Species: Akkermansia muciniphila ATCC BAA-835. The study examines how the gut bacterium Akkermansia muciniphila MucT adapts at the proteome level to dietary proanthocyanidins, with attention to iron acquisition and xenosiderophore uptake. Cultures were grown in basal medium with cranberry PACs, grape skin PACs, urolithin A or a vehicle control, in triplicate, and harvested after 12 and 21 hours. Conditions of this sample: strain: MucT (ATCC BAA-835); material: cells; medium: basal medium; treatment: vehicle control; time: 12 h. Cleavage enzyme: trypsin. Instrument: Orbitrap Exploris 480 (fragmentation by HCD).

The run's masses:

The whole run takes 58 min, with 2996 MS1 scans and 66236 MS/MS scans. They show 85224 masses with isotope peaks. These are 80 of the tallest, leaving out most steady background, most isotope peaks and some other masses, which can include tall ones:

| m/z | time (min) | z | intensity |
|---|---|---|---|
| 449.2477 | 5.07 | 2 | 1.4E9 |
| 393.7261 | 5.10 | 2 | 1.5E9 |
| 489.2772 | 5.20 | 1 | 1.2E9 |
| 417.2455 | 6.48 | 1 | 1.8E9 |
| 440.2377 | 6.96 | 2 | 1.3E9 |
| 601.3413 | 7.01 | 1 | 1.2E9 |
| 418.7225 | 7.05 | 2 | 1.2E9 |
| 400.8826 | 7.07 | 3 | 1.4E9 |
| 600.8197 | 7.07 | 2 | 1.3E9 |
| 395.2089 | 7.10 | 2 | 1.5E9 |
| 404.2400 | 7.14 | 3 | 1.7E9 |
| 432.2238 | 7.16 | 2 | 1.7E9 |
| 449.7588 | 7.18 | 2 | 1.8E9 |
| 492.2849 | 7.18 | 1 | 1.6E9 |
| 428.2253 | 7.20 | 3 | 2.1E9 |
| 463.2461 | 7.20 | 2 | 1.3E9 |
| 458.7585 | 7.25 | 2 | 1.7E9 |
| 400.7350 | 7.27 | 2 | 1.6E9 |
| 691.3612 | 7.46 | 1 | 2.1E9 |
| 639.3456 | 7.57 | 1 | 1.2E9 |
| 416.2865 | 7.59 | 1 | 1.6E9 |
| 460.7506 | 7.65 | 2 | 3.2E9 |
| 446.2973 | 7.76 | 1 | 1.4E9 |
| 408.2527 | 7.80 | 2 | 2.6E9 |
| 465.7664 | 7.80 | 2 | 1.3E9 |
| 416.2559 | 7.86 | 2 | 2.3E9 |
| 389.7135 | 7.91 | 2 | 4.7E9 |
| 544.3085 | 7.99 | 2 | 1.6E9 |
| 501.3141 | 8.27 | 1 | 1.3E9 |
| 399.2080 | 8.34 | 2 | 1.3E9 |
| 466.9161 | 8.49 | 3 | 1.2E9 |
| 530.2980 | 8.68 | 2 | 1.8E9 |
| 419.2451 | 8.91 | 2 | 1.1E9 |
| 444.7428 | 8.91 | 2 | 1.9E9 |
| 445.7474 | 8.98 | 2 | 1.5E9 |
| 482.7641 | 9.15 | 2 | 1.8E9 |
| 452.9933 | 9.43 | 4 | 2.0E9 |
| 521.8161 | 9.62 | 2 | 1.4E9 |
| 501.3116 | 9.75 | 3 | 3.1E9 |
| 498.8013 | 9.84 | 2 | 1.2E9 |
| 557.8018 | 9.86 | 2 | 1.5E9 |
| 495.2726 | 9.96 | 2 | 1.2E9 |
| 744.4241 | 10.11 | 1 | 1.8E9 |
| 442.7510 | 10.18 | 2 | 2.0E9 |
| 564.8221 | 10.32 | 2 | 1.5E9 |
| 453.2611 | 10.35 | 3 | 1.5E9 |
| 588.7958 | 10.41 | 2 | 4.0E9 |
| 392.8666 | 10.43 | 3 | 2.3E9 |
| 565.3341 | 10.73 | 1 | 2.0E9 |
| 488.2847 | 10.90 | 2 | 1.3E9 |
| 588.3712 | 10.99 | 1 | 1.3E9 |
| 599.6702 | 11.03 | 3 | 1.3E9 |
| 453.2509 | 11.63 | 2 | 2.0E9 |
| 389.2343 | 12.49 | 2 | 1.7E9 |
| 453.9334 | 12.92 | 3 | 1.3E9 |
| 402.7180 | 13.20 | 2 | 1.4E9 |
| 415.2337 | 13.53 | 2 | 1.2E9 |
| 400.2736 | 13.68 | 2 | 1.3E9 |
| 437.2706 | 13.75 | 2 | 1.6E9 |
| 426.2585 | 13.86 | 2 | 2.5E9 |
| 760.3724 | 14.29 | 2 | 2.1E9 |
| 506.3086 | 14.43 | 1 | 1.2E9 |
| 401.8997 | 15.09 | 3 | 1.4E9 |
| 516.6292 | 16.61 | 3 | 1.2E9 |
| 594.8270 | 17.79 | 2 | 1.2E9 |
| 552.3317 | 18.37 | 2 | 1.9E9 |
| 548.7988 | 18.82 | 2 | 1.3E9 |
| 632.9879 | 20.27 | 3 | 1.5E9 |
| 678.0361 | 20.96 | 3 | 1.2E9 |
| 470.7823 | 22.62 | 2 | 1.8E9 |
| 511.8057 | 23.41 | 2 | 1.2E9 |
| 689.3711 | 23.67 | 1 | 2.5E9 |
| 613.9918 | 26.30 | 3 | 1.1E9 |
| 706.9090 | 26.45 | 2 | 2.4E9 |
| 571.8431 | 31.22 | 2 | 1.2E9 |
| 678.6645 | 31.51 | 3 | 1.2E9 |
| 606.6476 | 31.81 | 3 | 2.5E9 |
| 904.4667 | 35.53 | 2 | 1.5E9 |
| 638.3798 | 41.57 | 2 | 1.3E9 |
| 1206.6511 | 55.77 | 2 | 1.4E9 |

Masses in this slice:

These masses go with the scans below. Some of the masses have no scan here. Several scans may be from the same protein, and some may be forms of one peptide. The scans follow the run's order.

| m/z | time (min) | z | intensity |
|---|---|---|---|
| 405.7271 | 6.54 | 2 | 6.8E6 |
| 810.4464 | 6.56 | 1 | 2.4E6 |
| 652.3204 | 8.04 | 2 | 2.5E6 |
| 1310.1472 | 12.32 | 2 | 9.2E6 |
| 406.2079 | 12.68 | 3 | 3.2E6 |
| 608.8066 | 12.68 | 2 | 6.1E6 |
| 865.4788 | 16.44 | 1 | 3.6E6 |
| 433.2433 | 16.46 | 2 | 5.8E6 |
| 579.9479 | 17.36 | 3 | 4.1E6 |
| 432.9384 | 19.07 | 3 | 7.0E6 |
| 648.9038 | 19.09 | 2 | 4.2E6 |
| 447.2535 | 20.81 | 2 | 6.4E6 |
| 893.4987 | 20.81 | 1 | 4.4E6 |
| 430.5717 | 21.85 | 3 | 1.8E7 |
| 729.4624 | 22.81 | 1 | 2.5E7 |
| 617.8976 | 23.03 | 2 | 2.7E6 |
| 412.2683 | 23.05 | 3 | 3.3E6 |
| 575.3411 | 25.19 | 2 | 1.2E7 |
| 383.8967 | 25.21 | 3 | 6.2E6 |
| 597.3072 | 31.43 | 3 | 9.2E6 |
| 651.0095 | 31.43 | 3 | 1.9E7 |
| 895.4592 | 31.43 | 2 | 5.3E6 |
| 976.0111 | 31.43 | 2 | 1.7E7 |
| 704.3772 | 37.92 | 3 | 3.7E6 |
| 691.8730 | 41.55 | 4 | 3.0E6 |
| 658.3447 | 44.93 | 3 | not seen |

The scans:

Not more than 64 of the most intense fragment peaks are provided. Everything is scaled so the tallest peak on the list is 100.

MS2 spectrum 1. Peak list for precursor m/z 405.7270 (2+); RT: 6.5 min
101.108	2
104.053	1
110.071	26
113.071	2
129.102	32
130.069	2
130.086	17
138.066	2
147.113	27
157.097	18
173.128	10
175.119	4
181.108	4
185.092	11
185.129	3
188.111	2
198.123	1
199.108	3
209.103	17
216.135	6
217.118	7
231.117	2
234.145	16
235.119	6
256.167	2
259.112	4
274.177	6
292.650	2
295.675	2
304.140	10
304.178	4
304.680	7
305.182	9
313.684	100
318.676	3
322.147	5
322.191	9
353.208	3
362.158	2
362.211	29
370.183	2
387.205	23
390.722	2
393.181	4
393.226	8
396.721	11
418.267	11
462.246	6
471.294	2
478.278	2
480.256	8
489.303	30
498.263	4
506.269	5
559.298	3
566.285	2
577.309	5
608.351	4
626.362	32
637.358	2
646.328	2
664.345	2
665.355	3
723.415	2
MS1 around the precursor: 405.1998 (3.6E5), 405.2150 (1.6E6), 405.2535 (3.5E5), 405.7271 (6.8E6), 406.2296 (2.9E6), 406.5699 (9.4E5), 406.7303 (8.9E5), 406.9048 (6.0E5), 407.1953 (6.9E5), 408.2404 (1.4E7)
Possible identities:
  SPHAIASK (confidence 99%)
Assignments:
101.108	2	immonium K
104.053	1	?
110.071	26	immonium H
113.071	2	?
129.102	32	y1-H2O
130.069	2	?
130.086	17	y1-NH3
138.066	2	?
147.113	27	y1
157.097	18	a2
173.128	10	?
175.119	4	?
181.108	4	int. HA-CO
185.092	11	b2
185.129	3	int. AI
188.111	2	?
198.123	1	?
199.108	3	?
209.103	17	int. HA
216.135	6	y2-H2O
217.118	7	y2-NH3
231.117	2	?
234.145	16	y2
235.119	6	int. PH
256.167	2	int. AIA
259.112	4	?
274.177	6	?
292.650	2	?
295.675	2	?
304.140	10	b3-H2O
304.178	4	?
304.680	7	y6-H2O^2
305.182	9	y3
313.684	100	y6^2
318.676	3	?
322.147	5	b3
322.191	9	?
353.208	3	y7-H2O^2
362.158	2	?
362.211	29	y7^2
370.183	2	?
387.205	23	?
390.722	2	?
393.181	4	?
393.226	8	int. HAIA
396.721	11	prec-H2O^2
418.267	11	y4
462.246	6	?
471.294	2	y5-H2O
478.278	2	a5
480.256	8	?
489.303	30	y5
498.263	4	?
506.269	5	b5
559.298	3	b6-H2O
566.285	2	?
577.309	5	b6
608.351	4	y6-H2O
626.362	32	y6
637.358	2	?
646.328	2	b7-H2O
664.345	2	b7
665.355	3	?
723.415	2	y7

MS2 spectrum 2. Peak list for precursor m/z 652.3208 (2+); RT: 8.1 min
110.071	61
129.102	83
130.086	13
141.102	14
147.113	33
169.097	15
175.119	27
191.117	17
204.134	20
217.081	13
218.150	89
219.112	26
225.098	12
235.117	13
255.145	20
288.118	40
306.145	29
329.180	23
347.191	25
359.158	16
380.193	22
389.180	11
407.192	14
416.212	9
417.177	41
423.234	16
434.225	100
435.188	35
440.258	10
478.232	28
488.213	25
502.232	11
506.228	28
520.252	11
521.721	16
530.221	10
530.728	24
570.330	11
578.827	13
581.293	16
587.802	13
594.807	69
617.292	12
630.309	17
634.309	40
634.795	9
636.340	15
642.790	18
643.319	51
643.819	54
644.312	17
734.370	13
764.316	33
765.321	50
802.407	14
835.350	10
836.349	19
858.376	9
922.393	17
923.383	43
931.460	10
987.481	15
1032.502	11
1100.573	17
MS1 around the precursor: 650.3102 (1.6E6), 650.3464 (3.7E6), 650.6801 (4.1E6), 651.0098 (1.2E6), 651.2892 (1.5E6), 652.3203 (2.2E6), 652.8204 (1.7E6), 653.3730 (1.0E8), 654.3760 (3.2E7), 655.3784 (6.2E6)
Possible identities:
  DRTEQNNLASR (confidence 99%)
Assignments:
110.071	61	?
129.102	83	?
130.086	13	?
141.102	14	?
147.113	33	?
169.097	15	?
175.119	27	y1
191.117	17	?
204.134	20	?
217.081	13	?
218.150	89	?
219.112	26	?
225.098	12	?
235.117	13	?
255.145	20	?
288.118	40	?
306.145	29	?
329.180	23	?
347.191	25	?
359.158	16	?
380.193	22	?
389.180	11	?
407.192	14	?
416.212	9	?
417.177	41	?
423.234	16	?
434.225	100	?
435.188	35	?
440.258	10	?
478.232	28	?
488.213	25	?
502.232	11	b4
506.228	28	?
520.252	11	?
521.721	16	?
530.221	10	?
530.728	24	?
570.330	11	?
578.827	13	?
581.293	16	?
587.802	13	?
594.807	69	y10^2
617.292	12	?
630.309	17	?
634.309	40	?
634.795	9	?
636.340	15	?
642.790	18	?
643.319	51	prec-H2O^2
643.819	54	prec-NH3^2
644.312	17	?
734.370	13	?
764.316	33	?
765.321	50	?
802.407	14	y7
835.350	10	?
836.349	19	?
858.376	9	b7
922.393	17	?
923.383	43	?
931.460	10	y8
987.481	15	?
1032.502	11	y9
1100.573	17	?

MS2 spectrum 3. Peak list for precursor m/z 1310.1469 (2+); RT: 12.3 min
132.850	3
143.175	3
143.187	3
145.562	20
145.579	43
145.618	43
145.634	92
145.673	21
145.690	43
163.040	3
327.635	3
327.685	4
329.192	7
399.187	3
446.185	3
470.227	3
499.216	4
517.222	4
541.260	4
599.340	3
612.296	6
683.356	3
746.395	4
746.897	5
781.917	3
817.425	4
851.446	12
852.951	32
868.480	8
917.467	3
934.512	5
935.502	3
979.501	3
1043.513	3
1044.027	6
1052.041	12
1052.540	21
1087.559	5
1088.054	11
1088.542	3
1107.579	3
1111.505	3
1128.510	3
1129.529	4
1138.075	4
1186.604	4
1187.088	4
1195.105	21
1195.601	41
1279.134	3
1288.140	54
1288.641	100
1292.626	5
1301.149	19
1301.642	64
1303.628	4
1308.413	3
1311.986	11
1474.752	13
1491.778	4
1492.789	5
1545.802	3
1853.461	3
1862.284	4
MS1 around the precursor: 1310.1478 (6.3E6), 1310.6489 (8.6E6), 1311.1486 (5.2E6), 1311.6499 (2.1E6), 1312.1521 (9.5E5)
Possible identities: not identified

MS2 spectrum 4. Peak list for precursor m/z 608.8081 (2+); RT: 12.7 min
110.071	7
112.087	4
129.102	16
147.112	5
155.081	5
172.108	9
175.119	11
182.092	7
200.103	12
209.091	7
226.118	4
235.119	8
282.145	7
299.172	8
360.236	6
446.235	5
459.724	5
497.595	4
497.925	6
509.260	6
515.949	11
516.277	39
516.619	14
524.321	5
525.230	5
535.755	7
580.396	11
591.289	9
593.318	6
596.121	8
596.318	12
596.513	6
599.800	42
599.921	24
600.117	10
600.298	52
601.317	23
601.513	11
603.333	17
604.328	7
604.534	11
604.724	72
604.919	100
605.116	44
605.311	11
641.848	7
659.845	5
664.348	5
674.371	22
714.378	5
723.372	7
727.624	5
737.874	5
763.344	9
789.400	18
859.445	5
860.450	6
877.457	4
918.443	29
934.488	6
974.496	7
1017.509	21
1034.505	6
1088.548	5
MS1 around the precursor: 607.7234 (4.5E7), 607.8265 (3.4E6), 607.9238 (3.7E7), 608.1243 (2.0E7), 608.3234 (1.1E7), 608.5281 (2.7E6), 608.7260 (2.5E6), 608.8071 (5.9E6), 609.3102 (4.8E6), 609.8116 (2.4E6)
Possible identities:
  QAVEDAGWGRK (confidence 99%)
Assignments:
110.071	7	?
112.087	4	immonium R-NH3
129.102	16	y1-H2O
147.112	5	y1
155.081	5	?
172.108	9	a2
175.119	11	?
182.092	7	b2-H2O
200.103	12	b2
209.091	7	?
226.118	4	?
235.119	8	?
282.145	7	b3-NH3
299.172	8	b3
360.236	6	y3
446.235	5	?
459.724	5	y8^2
497.595	4	?
497.925	6	?
509.260	6	y9^2
515.949	11	?
516.277	39	?
516.619	14	?
524.321	5	?
525.230	5	b5-H2O
535.755	7	b10^2
580.396	11	?
591.289	9	?
593.318	6	?
596.121	8	?
596.318	12	?
596.513	6	?
599.800	42	prec-H2O^2
599.921	24	?
600.117	10	?
600.298	52	prec-NH3^2
601.317	23	?
601.513	11	?
603.333	17	y5
604.328	7	?
604.534	11	?
604.724	72	?
604.919	100	?
605.116	44	?
605.311	11	?
641.848	7	?
659.845	5	?
664.348	5	?
674.371	22	y6
714.378	5	?
723.372	7	?
727.624	5	?
737.874	5	?
763.344	9	?
789.400	18	y7
859.445	5	?
860.450	6	?
877.457	4	?
918.443	29	y8
934.488	6	?
974.496	7	?
1017.509	21	y9
1034.505	6	?
1088.548	5	y10

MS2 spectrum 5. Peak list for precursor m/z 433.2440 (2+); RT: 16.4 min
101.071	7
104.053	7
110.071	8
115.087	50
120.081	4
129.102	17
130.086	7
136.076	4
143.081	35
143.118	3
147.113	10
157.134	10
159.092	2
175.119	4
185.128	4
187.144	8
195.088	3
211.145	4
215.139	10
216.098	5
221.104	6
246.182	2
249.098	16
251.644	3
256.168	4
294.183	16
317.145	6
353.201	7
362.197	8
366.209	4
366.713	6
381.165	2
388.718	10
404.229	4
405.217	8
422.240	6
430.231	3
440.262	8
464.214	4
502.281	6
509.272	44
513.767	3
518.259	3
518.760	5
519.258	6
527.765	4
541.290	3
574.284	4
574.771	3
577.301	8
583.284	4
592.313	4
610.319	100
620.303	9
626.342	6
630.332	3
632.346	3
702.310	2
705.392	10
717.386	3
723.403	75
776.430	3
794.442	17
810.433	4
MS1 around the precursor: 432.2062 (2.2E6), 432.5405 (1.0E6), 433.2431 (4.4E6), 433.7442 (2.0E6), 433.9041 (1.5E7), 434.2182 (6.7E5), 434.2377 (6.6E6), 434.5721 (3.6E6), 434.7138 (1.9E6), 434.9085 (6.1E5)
Possible identities:
  AALTSQFK (confidence 99%)
Assignments:
101.071	7	immonium Q
104.053	7	?
110.071	8	?
115.087	50	a2
120.081	4	immonium F
129.102	17	y1-H2O
130.086	7	y1-NH3
136.076	4	?
143.081	35	b2
143.118	3	?
147.113	10	y1
157.134	10	int. AL-CO
159.092	2	?
175.119	4	?
185.128	4	int. AL
187.144	8	int. LT-CO
195.088	3	?
211.145	4	?
215.139	10	int. LT
216.098	5	int. SQ
221.104	6	?
246.182	2	?
249.098	16	?
251.644	3	?
256.168	4	b3
294.183	16	y2
317.145	6	int. TSQ
353.201	7	y6-H2O^2
362.197	8	?
366.209	4	?
366.713	6	?
381.165	2	?
388.718	10	y7-H2O^2
404.229	4	y3-H2O
405.217	8	y3-NH3
422.240	6	y3
430.231	3	int. LTSQ
440.262	8	?
464.214	4	int. TSQF
502.281	6	?
509.272	44	y4
513.767	3	?
518.259	3	?
518.760	5	?
519.258	6	?
527.765	4	?
541.290	3	?
574.284	4	?
574.771	3	?
577.301	8	?
583.284	4	?
592.313	4	y5-H2O
610.319	100	y5
620.303	9	?
626.342	6	?
630.332	3	?
632.346	3	?
702.310	2	?
705.392	10	y6-H2O
717.386	3	?
723.403	75	y6
776.430	3	y7-H2O
794.442	17	y7
810.433	4	?

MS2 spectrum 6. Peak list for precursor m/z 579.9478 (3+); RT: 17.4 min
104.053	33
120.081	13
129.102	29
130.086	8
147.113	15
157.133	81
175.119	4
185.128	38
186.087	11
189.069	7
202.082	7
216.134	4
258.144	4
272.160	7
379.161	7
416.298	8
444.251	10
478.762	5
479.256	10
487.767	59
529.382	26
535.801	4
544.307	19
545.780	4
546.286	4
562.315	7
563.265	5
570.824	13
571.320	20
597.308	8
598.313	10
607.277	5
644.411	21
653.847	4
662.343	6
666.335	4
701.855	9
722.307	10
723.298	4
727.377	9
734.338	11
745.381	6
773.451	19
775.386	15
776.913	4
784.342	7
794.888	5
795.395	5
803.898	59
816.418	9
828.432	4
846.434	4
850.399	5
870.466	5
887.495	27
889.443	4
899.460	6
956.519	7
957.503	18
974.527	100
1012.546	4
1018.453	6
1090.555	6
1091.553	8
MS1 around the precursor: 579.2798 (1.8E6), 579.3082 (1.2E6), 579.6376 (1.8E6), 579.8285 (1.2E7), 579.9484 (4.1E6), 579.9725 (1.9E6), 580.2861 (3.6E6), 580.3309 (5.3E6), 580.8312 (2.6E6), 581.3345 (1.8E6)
Possible identities:
  MGFARVPEKDEVCEK (confidence 99%)
Assignments:
104.053	33	immonium M
120.081	13	immonium F
129.102	29	y1-H2O
130.086	8	y1-NH3
147.113	15	y1
157.133	81	?
175.119	4	?
185.128	38	?
186.087	11	?
189.069	7	b2
202.082	7	?
216.134	4	?
258.144	4	y2-H2O
272.160	7	?
379.161	7	y3
416.298	8	?
444.251	10	?
478.762	5	?
479.256	10	?
487.767	59	?
529.382	26	?
535.801	4	?
544.307	19	?
545.780	4	?
546.286	4	?
562.315	7	?
563.265	5	?
570.824	13	?
571.320	20	?
597.308	8	?
598.313	10	?
607.277	5	y5
644.411	21	?
653.847	4	?
662.343	6	b6
666.335	4	y11^2
701.855	9	y12^2
722.307	10	y6
723.298	4	?
727.377	9	?
734.338	11	?
745.381	6	?
773.451	19	?
775.386	15	y13^2
776.913	4	?
784.342	7	?
794.888	5	y14-H2O^2
795.395	5	y14-H2O^2 13C
803.898	59	y14^2
816.418	9	?
828.432	4	?
846.434	4	?
850.399	5	y7
870.466	5	?
887.495	27	?
889.443	4	?
899.460	6	?
956.519	7	?
957.503	18	?
974.527	100	?
1012.546	4	?
1018.453	6	?
1090.555	6	?
1091.553	8	?
Likely interfering peptide: ALSNEDLRLK, 2+, precursor 579.83. Ions: 185.128 = b2, 272.160 = b3, 416.298 = y3, 529.382 = y4, 644.411 = y5, 773.451 = y6, 887.495 = y7, 899.460 = b8, 974.527 = y8, 1012.546 = b9

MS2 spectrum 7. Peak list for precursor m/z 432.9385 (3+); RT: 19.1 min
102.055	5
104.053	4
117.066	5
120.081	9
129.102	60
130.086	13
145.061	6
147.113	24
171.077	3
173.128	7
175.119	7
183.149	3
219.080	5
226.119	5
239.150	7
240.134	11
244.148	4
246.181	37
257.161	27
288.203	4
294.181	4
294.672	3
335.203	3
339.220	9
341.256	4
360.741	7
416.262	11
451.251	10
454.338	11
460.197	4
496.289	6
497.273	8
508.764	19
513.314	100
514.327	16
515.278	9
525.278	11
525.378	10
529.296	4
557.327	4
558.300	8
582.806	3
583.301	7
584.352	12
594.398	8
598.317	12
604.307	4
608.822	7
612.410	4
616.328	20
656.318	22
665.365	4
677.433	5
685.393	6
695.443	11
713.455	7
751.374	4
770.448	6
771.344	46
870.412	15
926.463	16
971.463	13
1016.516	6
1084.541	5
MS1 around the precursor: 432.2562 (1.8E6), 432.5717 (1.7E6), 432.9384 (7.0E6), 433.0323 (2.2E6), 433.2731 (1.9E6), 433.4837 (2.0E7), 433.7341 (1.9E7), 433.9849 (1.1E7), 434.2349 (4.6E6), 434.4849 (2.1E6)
Possible identities:
  KIVIASTAPQIR (confidence 99%)
Assignments:
102.055	5	?
104.053	4	?
117.066	5	?
120.081	9	?
129.102	60	?
130.086	13	?
145.061	6	?
147.113	24	?
171.077	3	?
173.128	7	?
175.119	7	y1
183.149	3	?
219.080	5	?
226.119	5	?
239.150	7	?
240.134	11	?
244.148	4	?
246.181	37	?
257.161	27	y4^2
288.203	4	y2
294.181	4	?
294.672	3	?
335.203	3	?
339.220	9	?
341.256	4	b3
360.741	7	?
416.262	11	y3
451.251	10	?
454.338	11	b4
460.197	4	?
496.289	6	y4-NH3
497.273	8	?
508.764	19	?
513.314	100	y4
514.327	16	?
515.278	9	?
525.278	11	?
525.378	10	b5
529.296	4	?
557.327	4	?
558.300	8	?
582.806	3	?
583.301	7	?
584.352	12	y5
594.398	8	b6-H2O
598.317	12	?
604.307	4	?
608.822	7	?
612.410	4	b6
616.328	20	?
656.318	22	?
665.365	4	?
677.433	5	?
685.393	6	y6
695.443	11	b7-H2O
713.455	7	b7
751.374	4	?
770.448	6	?
771.344	46	?
870.412	15	?
926.463	16	?
971.463	13	?
1016.516	6	?
1084.541	5	?
Likely interfering peptide: SGEKITVDMGRPVDVK, 4+, precursor 433.48. Ions: 145.061 = b2, 147.113 = y1, 246.181 = y2, 557.327 = y5, 616.328 = b6, 770.448 = y7, 1016.516 = y9

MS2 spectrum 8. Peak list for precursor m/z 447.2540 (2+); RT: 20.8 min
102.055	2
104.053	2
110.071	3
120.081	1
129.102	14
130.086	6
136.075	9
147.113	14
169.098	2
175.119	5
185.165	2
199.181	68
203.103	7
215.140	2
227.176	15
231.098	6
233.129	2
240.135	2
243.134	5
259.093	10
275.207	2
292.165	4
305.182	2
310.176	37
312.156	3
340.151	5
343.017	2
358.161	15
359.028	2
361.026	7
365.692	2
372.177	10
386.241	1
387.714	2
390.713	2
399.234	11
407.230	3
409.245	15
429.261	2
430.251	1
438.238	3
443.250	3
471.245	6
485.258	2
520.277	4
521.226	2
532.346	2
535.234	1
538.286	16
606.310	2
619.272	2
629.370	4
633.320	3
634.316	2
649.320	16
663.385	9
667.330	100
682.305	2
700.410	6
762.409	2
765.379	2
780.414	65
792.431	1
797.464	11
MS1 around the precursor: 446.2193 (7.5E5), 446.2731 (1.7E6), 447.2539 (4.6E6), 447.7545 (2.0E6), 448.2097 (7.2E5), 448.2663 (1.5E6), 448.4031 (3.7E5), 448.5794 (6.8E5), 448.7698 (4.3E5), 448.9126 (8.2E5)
Possible identities:
  LLEEVYK (confidence 99%)
Assignments:
102.055	2	immonium E
104.053	2	?
110.071	3	?
120.081	1	?
129.102	14	y1-H2O
130.086	6	y1-NH3
136.075	9	immonium Y
147.113	14	y1
169.098	2	?
175.119	5	?
185.165	2	?
199.181	68	a2
203.103	7	?
215.140	2	int. LE-CO
227.176	15	b2
231.098	6	int. EE-CO
233.129	2	?
240.135	2	?
243.134	5	int. LE
259.093	10	int. EE
275.207	2	?
292.165	4	y2-H2O
305.182	2	?
310.176	37	y2
312.156	3	?
340.151	5	int. EEV-H2O
343.017	2	?
358.161	15	int. EEV
359.028	2	?
361.026	7	?
365.692	2	?
372.177	10	int. LEE
386.241	1	?
387.714	2	?
390.713	2	y6^2
399.234	11	?
407.230	3	?
409.245	15	y3
429.261	2	?
430.251	1	?
438.238	3	?
443.250	3	?
471.245	6	int. LEEV
485.258	2	b4
520.277	4	y4-H2O
521.226	2	int. EEVY
532.346	2	?
535.234	1	?
538.286	16	y4
606.310	2	?
619.272	2	?
629.370	4	?
633.320	3	?
634.316	2	?
649.320	16	y5-H2O
663.385	9	?
667.330	100	y5
682.305	2	?
700.410	6	?
762.409	2	y6-H2O
765.379	2	?
780.414	65	y6
792.431	1	?
797.464	11	?

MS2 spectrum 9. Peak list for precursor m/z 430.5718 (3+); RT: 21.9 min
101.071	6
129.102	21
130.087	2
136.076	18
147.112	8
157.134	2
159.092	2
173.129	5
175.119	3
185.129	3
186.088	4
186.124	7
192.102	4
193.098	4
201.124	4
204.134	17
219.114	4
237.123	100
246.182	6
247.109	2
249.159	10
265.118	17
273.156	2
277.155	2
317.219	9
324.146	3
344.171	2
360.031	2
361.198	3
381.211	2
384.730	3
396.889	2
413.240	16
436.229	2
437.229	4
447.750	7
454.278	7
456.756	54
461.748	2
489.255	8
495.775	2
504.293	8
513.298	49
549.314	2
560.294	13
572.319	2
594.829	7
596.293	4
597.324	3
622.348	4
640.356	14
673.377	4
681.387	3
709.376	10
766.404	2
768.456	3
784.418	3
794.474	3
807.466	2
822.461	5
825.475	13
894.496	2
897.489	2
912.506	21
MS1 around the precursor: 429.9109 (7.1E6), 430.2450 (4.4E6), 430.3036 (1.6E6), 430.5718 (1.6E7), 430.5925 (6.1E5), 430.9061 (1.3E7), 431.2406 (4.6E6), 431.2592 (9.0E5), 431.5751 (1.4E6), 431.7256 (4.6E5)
Possible identities:
  TYLSGKWHLGK (confidence 99%)
Assignments:
101.071	6	?
129.102	21	y1-H2O
130.087	2	y1-NH3
136.076	18	immonium Y
147.112	8	y1
157.134	2	?
159.092	2	immonium W
173.129	5	int. LS-CO
175.119	3	?
185.129	3	?
186.088	4	?
186.124	7	y2-H2O
192.102	4	?
193.098	4	?
201.124	4	int. LS
204.134	17	y2
219.114	4	?
237.123	100	a2
246.182	6	?
247.109	2	b2-H2O
249.159	10	int. YL-CO
265.118	17	b2
273.156	2	int. SGK
277.155	2	int. YL
317.219	9	y3
324.146	3	int. WH
344.171	2	?
360.031	2	?
361.198	3	?
381.211	2	?
384.730	3	y6^2
396.889	2	y10^3
413.240	16	y7^2
436.229	2	?
437.229	4	int. WHL
447.750	7	y8-H2O^2
454.278	7	y4
456.756	54	y8^2
461.748	2	?
489.255	8	?
495.775	2	?
504.293	8	y9-H2O^2
513.298	49	y9^2
549.314	2	?
560.294	13	?
572.319	2	?
594.829	7	y10^2
596.293	4	?
597.324	3	?
622.348	4	?
640.356	14	y5
673.377	4	?
681.387	3	?
709.376	10	?
766.404	2	?
768.456	3	y6
784.418	3	?
794.474	3	?
807.466	2	?
822.461	5	?
825.475	13	y7
894.496	2	y8-H2O
897.489	2	?
912.506	21	y8

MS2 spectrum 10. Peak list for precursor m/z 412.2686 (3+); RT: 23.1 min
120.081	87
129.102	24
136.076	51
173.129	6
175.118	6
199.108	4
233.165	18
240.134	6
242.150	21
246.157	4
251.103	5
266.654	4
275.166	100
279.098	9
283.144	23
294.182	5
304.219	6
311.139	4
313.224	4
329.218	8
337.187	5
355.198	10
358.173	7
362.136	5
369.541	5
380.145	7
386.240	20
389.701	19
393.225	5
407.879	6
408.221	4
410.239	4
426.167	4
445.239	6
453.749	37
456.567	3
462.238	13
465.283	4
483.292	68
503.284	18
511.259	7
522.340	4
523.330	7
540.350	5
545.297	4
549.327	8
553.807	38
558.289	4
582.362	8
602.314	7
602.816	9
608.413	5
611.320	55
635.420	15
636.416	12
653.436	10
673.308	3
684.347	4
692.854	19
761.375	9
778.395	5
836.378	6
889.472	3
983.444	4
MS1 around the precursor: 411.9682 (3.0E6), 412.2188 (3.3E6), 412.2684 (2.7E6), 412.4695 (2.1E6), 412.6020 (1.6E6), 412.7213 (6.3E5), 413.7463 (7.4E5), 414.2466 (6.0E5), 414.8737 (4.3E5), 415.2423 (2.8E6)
Possible identities:
  QKLLGIVPPAAK (confidence 90%)
Assignments:
120.081	87	b2-H2O^2
129.102	24	y1-H2O
136.076	51	?
173.129	6	?
175.118	6	?
199.108	4	?
233.165	18	b4-H2O^2
240.134	6	b2-NH3
242.150	21	y5^2
246.157	4	?
251.103	5	?
266.654	4	?
275.166	100	?
279.098	9	?
283.144	23	?
294.182	5	int. VPP
304.219	6	?
311.139	4	?
313.224	4	?
329.218	8	?
337.187	5	int. PPAA
355.198	10	?
358.173	7	?
362.136	5	?
369.541	5	?
380.145	7	?
386.240	20	y4
389.701	19	?
393.225	5	?
407.879	6	?
408.221	4	?
410.239	4	?
426.167	4	?
445.239	6	?
453.749	37	?
456.567	3	?
462.238	13	?
465.283	4	?
483.292	68	y5
503.284	18	?
511.259	7	?
522.340	4	b5-H2O
523.330	7	?
540.350	5	b5
545.297	4	?
549.327	8	?
553.807	38	?
558.289	4	?
582.362	8	y6
602.314	7	?
602.816	9	?
608.413	5	?
611.320	55	?
635.420	15	b6-H2O
636.416	12	?
653.436	10	b6
673.308	3	?
684.347	4	?
692.854	19	?
761.375	9	?
778.395	5	?
836.378	6	?
889.472	3	?
983.444	4	?

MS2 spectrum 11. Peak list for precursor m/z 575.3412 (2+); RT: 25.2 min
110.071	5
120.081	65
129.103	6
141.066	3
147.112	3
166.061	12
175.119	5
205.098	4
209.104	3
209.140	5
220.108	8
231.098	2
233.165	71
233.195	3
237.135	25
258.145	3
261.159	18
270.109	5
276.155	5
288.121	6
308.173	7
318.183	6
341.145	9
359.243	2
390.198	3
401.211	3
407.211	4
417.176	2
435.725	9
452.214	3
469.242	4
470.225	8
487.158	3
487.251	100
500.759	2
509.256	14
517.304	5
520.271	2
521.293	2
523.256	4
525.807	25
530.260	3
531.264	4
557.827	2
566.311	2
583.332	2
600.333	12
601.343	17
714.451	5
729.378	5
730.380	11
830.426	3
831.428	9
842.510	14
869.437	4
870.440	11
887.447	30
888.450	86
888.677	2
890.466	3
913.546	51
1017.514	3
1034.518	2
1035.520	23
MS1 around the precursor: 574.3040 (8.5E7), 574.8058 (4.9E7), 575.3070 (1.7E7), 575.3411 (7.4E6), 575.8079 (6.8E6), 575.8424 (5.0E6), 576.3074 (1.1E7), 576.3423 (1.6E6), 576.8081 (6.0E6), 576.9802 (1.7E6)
Possible identities:
  VHAQLLEALR (confidence 99%)
Assignments:
110.071	5	immonium H
120.081	65	?
129.103	6	?
141.066	3	?
147.112	3	?
166.061	12	?
175.119	5	y1
205.098	4	?
209.104	3	?
209.140	5	a2
220.108	8	?
231.098	2	?
233.165	71	?
233.195	3	?
237.135	25	b2
258.145	3	?
261.159	18	?
270.109	5	?
276.155	5	?
288.121	6	?
308.173	7	b3
318.183	6	?
341.145	9	?
359.243	2	y3
390.198	3	?
401.211	3	?
407.211	4	?
417.176	2	?
435.725	9	?
452.214	3	?
469.242	4	?
470.225	8	?
487.158	3	?
487.251	100	?
500.759	2	?
509.256	14	?
517.304	5	?
520.271	2	?
521.293	2	?
523.256	4	?
525.807	25	y9^2
530.260	3	?
531.264	4	?
557.827	2	?
566.311	2	?
583.332	2	?
600.333	12	?
601.343	17	?
714.451	5	y6
729.378	5	?
730.380	11	?
830.426	3	?
831.428	9	?
842.510	14	y7
869.437	4	?
870.440	11	?
887.447	30	?
888.450	86	?
888.677	2	?
890.466	3	?
913.546	51	y8
1017.514	3	?
1034.518	2	?
1035.520	23	?
Likely interfering peptide: LFGTEIPNEK, 2+, precursor 574.30. Ions: 147.112 = y1, 261.159 = b2, 276.155 = y2, 318.183 = b3, 390.198 = y3, 487.251 = y4, 600.333 = y5, 729.378 = y6, 830.426 = y7, 887.447 = y8, 1034.518 = y9

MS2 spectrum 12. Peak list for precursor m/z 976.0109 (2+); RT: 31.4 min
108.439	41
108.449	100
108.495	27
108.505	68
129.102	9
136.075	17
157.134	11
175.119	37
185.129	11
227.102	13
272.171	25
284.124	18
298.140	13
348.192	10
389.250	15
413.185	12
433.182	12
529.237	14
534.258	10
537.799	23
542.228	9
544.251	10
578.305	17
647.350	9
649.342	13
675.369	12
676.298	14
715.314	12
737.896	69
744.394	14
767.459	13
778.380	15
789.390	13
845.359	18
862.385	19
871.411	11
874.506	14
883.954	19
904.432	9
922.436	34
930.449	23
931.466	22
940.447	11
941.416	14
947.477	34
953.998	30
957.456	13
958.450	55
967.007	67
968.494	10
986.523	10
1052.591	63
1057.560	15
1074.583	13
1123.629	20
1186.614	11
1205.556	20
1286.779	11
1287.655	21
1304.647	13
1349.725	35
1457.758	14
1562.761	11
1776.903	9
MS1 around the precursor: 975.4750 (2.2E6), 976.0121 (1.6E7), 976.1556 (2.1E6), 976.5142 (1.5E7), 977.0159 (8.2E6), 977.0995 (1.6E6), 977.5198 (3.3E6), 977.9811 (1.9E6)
Possible identities:
  AIYEGLTEAEISREITR (confidence 99%)
Assignments:
108.439	41	?
108.449	100	?
108.495	27	?
108.505	68	?
129.102	9	?
136.075	17	immonium Y
157.134	11	a2
175.119	37	y1
185.129	11	b2
227.102	13	?
272.171	25	?
284.124	18	?
298.140	13	?
348.192	10	b3
389.250	15	y3
413.185	12	?
433.182	12	?
529.237	14	?
534.258	10	b5
537.799	23	y9^2
542.228	9	?
544.251	10	?
578.305	17	?
647.350	9	b6
649.342	13	?
675.369	12	?
676.298	14	?
715.314	12	?
737.896	69	y13^2
744.394	14	y6-NH3
767.459	13	?
778.380	15	?
789.390	13	?
845.359	18	?
862.385	19	?
871.411	11	?
874.506	14	y7
883.954	19	y15^2
904.432	9	?
922.436	34	?
930.449	23	b9-H2O
931.466	22	?
940.447	11	?
941.416	14	?
947.477	34	?
953.998	30	?
957.456	13	?
958.450	55	?
967.007	67	prec-H2O^2
968.494	10	?
986.523	10	y8-NH3
1052.591	63	?
1057.560	15	y9-NH3
1074.583	13	y9
1123.629	20	?
1186.614	11	y10-NH3
1205.556	20	?
1286.779	11	?
1287.655	21	y11-NH3
1304.647	13	?
1349.725	35	?
1457.758	14	y13-NH3
1562.761	11	b14
1776.903	9	b16
Likely interfering peptide: HGGNIVAEGSPADVASNPEAPTSPWLVPR, 3+, precursor 975.82. Ions: 272.171 = y2, 578.305 = b6, 649.342 = b7, 767.459 = y6, 778.380 = b8, 922.436 = b10, 1052.591 = y9, 1123.629 = y10, 1205.556 = b13, 1349.725 = y12

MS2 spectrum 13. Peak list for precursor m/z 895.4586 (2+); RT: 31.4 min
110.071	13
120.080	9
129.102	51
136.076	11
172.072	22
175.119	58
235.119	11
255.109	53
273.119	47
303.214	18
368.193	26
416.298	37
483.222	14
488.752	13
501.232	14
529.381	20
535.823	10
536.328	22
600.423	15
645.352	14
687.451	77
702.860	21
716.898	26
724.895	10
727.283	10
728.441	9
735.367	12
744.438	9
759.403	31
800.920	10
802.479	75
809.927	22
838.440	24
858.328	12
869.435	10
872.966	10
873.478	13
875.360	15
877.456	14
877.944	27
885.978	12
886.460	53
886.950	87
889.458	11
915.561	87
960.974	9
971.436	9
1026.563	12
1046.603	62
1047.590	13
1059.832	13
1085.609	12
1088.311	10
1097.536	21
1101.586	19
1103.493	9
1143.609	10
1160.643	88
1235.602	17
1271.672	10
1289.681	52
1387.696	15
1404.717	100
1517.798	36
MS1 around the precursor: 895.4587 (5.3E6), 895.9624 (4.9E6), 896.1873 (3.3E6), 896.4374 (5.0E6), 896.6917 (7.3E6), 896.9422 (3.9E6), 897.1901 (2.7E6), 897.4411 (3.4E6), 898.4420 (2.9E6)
Possible identities:
  NGTLDENMLDSAILKR (confidence 99%)
Assignments:
110.071	13	?
120.080	9	?
129.102	51	?
136.076	11	?
172.072	22	b2
175.119	58	y1
235.119	11	?
255.109	53	b3-H2O
273.119	47	b3
303.214	18	y2
368.193	26	b4-H2O
416.298	37	y3
483.222	14	b5-H2O
488.752	13	?
501.232	14	b5
529.381	20	y4
535.823	10	?
536.328	22	?
600.423	15	y5
645.352	14	y11^2
687.451	77	y6
702.860	21	y12^2
716.898	26	?
724.895	10	?
727.283	10	b7-NH3
728.441	9	?
735.367	12	?
744.438	9	?
759.403	31	y13^2
800.920	10	y14-H2O^2
802.479	75	y7
809.927	22	y14^2
838.440	24	y15^2
858.328	12	b8-NH3
869.435	10	?
872.966	10	?
873.478	13	?
875.360	15	b8
877.456	14	?
877.944	27	?
885.978	12	?
886.460	53	prec-H2O^2
886.950	87	prec-NH3^2
889.458	11	?
915.561	87	y8
960.974	9	?
971.436	9	?
1026.563	12	?
1046.603	62	y9
1047.590	13	?
1059.832	13	?
1085.609	12	?
1088.311	10	?
1097.536	21	?
1101.586	19	?
1103.493	9	?
1143.609	10	y10-NH3
1160.643	88	y10
1235.602	17	?
1271.672	10	y11-H2O
1289.681	52	y11
1387.696	15	y12-NH3
1404.717	100	y12
1517.798	36	y13

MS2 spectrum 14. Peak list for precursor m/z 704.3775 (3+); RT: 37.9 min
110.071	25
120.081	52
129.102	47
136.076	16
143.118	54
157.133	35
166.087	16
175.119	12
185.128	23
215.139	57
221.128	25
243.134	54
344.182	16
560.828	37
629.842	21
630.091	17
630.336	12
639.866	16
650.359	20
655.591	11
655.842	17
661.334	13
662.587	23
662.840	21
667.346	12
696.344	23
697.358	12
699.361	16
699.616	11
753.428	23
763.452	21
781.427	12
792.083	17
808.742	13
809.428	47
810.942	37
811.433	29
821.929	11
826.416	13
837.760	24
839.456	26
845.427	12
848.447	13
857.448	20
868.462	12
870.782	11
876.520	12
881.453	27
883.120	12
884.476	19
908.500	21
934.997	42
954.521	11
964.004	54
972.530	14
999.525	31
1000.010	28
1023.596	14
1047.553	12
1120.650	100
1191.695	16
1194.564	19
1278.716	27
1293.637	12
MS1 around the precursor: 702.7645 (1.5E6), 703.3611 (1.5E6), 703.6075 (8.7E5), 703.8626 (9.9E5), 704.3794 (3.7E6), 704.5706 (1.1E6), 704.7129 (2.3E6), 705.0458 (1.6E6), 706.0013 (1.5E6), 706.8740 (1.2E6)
Possible identities:
  IETFDGGLSAPFIIRYPSK (confidence 99%)
Assignments:
110.071	25	?
120.081	52	immonium F
129.102	47	y1-H2O
136.076	16	immonium Y
143.118	54	?
157.133	35	?
166.087	16	?
175.119	12	?
185.128	23	?
215.139	57	a2
221.128	25	?
243.134	54	b2
344.182	16	b3
560.828	37	y9^2
629.842	21	?
630.091	17	?
630.336	12	?
639.866	16	y11^2
650.359	20	y5
655.591	11	?
655.842	17	?
661.334	13	?
662.587	23	?
662.840	21	?
667.346	12	?
696.344	23	?
697.358	12	?
699.361	16	?
699.616	11	?
753.428	23	y14^2
763.452	21	y6
781.427	12	?
792.083	17	?
808.742	13	?
809.428	47	b15^2
810.942	37	y15^2
811.433	29	?
821.929	11	?
826.416	13	?
837.760	24	?
839.456	26	?
845.427	12	?
848.447	13	?
857.448	20	?
868.462	12	?
870.782	11	?
876.520	12	y7
881.453	27	?
883.120	12	?
884.476	19	y16^2
908.500	21	?
934.997	42	y17^2
954.521	11	?
964.004	54	?
972.530	14	?
999.525	31	y18^2
1000.010	28	?
1023.596	14	y8
1047.553	12	?
1120.650	100	y9
1191.695	16	y10
1194.564	19	?
1278.716	27	y11
1293.637	12	?

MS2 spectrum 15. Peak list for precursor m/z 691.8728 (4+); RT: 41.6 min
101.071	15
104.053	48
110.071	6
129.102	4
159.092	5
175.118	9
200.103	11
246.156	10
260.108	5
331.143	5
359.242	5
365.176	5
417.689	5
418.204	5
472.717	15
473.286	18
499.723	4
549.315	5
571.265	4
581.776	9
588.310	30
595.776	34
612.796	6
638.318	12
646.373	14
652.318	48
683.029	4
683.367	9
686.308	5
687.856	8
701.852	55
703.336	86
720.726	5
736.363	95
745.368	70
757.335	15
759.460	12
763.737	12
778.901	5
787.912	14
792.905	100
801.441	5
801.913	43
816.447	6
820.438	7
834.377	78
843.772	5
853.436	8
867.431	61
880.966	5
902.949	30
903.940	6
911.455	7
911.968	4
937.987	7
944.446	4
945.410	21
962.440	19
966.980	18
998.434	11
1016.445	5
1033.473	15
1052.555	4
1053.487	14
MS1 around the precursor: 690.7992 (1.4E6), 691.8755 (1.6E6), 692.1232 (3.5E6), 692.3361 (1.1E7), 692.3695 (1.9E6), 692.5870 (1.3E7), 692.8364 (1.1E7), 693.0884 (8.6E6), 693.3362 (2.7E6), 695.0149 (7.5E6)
Possible identities:
  VHAQLLEALRNGTLDENMLDSAILK (confidence 90%)
Assignments:
101.071	15	immonium Q
104.053	48	immonium M
110.071	6	immonium H
129.102	4	y1-H2O
159.092	5	?
175.118	9	?
200.103	11	?
246.156	10	?
260.108	5	?
331.143	5	?
359.242	5	?
365.176	5	?
417.689	5	?
418.204	5	?
472.717	15	?
473.286	18	?
499.723	4	?
549.315	5	b5
571.265	4	?
581.776	9	?
588.310	30	?
595.776	34	?
612.796	6	?
638.318	12	?
646.373	14	y6
652.318	48	?
683.029	4	?
683.367	9	?
686.308	5	?
687.856	8	?
701.852	55	?
703.336	86	?
720.726	5	?
736.363	95	?
745.368	70	b20^3
757.335	15	?
759.460	12	y7
763.737	12	?
778.901	5	?
787.912	14	?
792.905	100	?
801.441	5	?
801.913	43	?
816.447	6	b15^2
820.438	7	?
834.377	78	?
843.772	5	?
853.436	8	?
867.431	61	?
880.966	5	b16^2
902.949	30	?
903.940	6	?
911.455	7	?
911.968	4	?
937.987	7	b17^2
944.446	4	?
945.410	21	?
962.440	19	?
966.980	18	?
998.434	11	?
1016.445	5	?
1033.473	15	?
1052.555	4	?
1053.487	14	?
Likely interfering peptide: GNRENWPGAAHLVSIMAQMDDNIAR, 4+, precursor 692.34. Ions: 175.118 = y1, 246.156 = y2, 588.310 = y5, 703.336 = y6, 757.335 = b6, 834.377 = y7, 962.440 = y8, 1033.473 = y9, 1053.487 = b10

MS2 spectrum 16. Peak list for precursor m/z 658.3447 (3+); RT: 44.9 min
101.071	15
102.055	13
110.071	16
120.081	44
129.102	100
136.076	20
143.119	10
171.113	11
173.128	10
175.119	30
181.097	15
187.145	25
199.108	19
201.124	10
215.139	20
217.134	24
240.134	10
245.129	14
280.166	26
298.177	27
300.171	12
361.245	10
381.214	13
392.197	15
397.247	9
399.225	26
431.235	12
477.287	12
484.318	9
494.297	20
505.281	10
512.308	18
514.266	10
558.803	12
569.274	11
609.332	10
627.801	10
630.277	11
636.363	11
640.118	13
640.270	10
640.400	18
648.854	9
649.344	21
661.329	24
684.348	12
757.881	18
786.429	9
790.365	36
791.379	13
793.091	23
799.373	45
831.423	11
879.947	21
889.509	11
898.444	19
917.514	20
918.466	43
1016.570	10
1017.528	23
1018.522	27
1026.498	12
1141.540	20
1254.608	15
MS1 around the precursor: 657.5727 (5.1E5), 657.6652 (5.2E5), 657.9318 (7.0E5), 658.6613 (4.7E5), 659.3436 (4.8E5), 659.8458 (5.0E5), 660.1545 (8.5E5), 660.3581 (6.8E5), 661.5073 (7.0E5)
Possible identities:
  ITPFFLLDQVTEEQHR (confidence 99%)
Assignments:
101.071	15	immonium Q
102.055	13	immonium E
110.071	16	immonium H
120.081	44	immonium F
129.102	100	?
136.076	20	?
143.119	10	?
171.113	11	?
173.128	10	?
175.119	30	y1
181.097	15	?
187.145	25	a2
199.108	19	?
201.124	10	?
215.139	20	b2
217.134	24	?
240.134	10	?
245.129	14	?
280.166	26	?
298.177	27	?
300.171	12	?
361.245	10	?
381.214	13	?
392.197	15	int. PFF
397.247	9	?
399.225	26	?
431.235	12	?
477.287	12	?
484.318	9	?
494.297	20	?
505.281	10	int. PFFL
512.308	18	?
514.266	10	?
558.803	12	?
569.274	11	y4
609.332	10	?
627.801	10	y10^2
630.277	11	?
636.363	11	?
640.118	13	?
640.270	10	?
640.400	18	?
648.854	9	?
649.344	21	?
661.329	24	?
684.348	12	y11^2
757.881	18	y12^2
786.429	9	?
790.365	36	?
791.379	13	?
793.091	23	?
799.373	45	y6
831.423	11	y13^2
879.947	21	y14^2
889.509	11	?
898.444	19	y7
917.514	20	?
918.466	43	?
1016.570	10	?
1017.528	23	?
1018.522	27	?
1026.498	12	y8
1141.540	20	y9
1254.608	15	y10

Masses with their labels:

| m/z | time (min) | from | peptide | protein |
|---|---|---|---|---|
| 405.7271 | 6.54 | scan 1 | SPHAIASK | Sulfatase (B2UPC5) |
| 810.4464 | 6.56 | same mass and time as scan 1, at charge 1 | SPHAIASK | Sulfatase (B2UPC5) |
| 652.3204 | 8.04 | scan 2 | DRTEQNNLASR | Sulfatase (B2UPC5) |
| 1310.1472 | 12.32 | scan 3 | unknown | - |
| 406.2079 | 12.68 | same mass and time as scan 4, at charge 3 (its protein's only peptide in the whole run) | QAVEDAGWGRK | Beta-ketoacyl synthase (B2UKU3) (rests on one peptide) |
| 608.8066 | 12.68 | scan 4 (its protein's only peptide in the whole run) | QAVEDAGWGRK | Beta-ketoacyl synthase (B2UKU3) (rests on one peptide) |
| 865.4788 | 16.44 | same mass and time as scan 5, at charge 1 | AALTSQFK | Sulfatase (B2UPC5) |
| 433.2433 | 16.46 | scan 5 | AALTSQFK | Sulfatase (B2UPC5) |
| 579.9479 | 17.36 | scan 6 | MGFARVPEKDEVCEK | GCN5-related N-acetyltransferase (B2UNW8) |
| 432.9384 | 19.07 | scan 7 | KIVIASTAPQIR | Glutamine amidotransferase class-II (B2UNI4) |
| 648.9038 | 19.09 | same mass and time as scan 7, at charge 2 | KIVIASTAPQIR | Glutamine amidotransferase class-II (B2UNI4) |
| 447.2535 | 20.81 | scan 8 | LLEEVYK | Glutamine amidotransferase class-II (B2UNI4) |
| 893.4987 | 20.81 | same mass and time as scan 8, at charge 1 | LLEEVYK | Glutamine amidotransferase class-II (B2UNI4) |
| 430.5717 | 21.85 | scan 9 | TYLSGKWHLGK | Sulfatase (B2UPC5) |
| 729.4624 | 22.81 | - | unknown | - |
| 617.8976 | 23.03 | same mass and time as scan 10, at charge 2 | QKLLGIVPPAAK | Sulfatase (B2UPC5) |
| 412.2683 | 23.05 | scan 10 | QKLLGIVPPAAK | Sulfatase (B2UPC5) |
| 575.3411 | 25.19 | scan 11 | VHAQLLEALR | Glutamine amidotransferase class-II (B2UNI4) |
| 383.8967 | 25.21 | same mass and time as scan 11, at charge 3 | VHAQLLEALR | Glutamine amidotransferase class-II (B2UNI4) |
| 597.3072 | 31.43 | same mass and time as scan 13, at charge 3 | NGTLDENMLDSAILKR | Glutamine amidotransferase class-II (B2UNI4) |
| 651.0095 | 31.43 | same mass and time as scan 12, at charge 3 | AIYEGLTEAEISREITR | Glutamine amidotransferase class-II (B2UNI4) |
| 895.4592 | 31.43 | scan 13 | NGTLDENMLDSAILKR | Glutamine amidotransferase class-II (B2UNI4) |
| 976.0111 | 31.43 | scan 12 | AIYEGLTEAEISREITR | Glutamine amidotransferase class-II (B2UNI4) |
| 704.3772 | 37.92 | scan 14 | IETFDGGLSAPFIIRYPSK | Sulfatase (B2UPC5) |
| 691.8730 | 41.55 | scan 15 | VHAQLLEALRNGTLDENMLDSAILK | Glutamine amidotransferase class-II (B2UNI4) |
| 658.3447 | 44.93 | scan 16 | ITPFFLLDQVTEEQHR | GCN5-related N-acetyltransferase (B2UNW8) |

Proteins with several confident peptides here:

- Scans 1, 2, 5, 9, 10 and 14: 6 peptides of Sulfatase (Amuc_0565, B2UPC5). These scans cover residues 133-143, 247-254, 259-270, 383-401, 475-482 and 498-508 of its 542 residues.
- Scans 6 and 16: 2 peptides of GCN5-related N-acetyltransferase (Amuc_0500, B2UNW8). These scans cover residues 29-44 and 138-152 of its 166 residues.
- Scans 7, 8, 11, 12, 13 and 15: 6 peptides of Glutamine amidotransferase class-II (Amuc_0458, B2UNI4). These scans cover residues 389-414, 487-498, 531-537 and 556-572 of its 639 residues.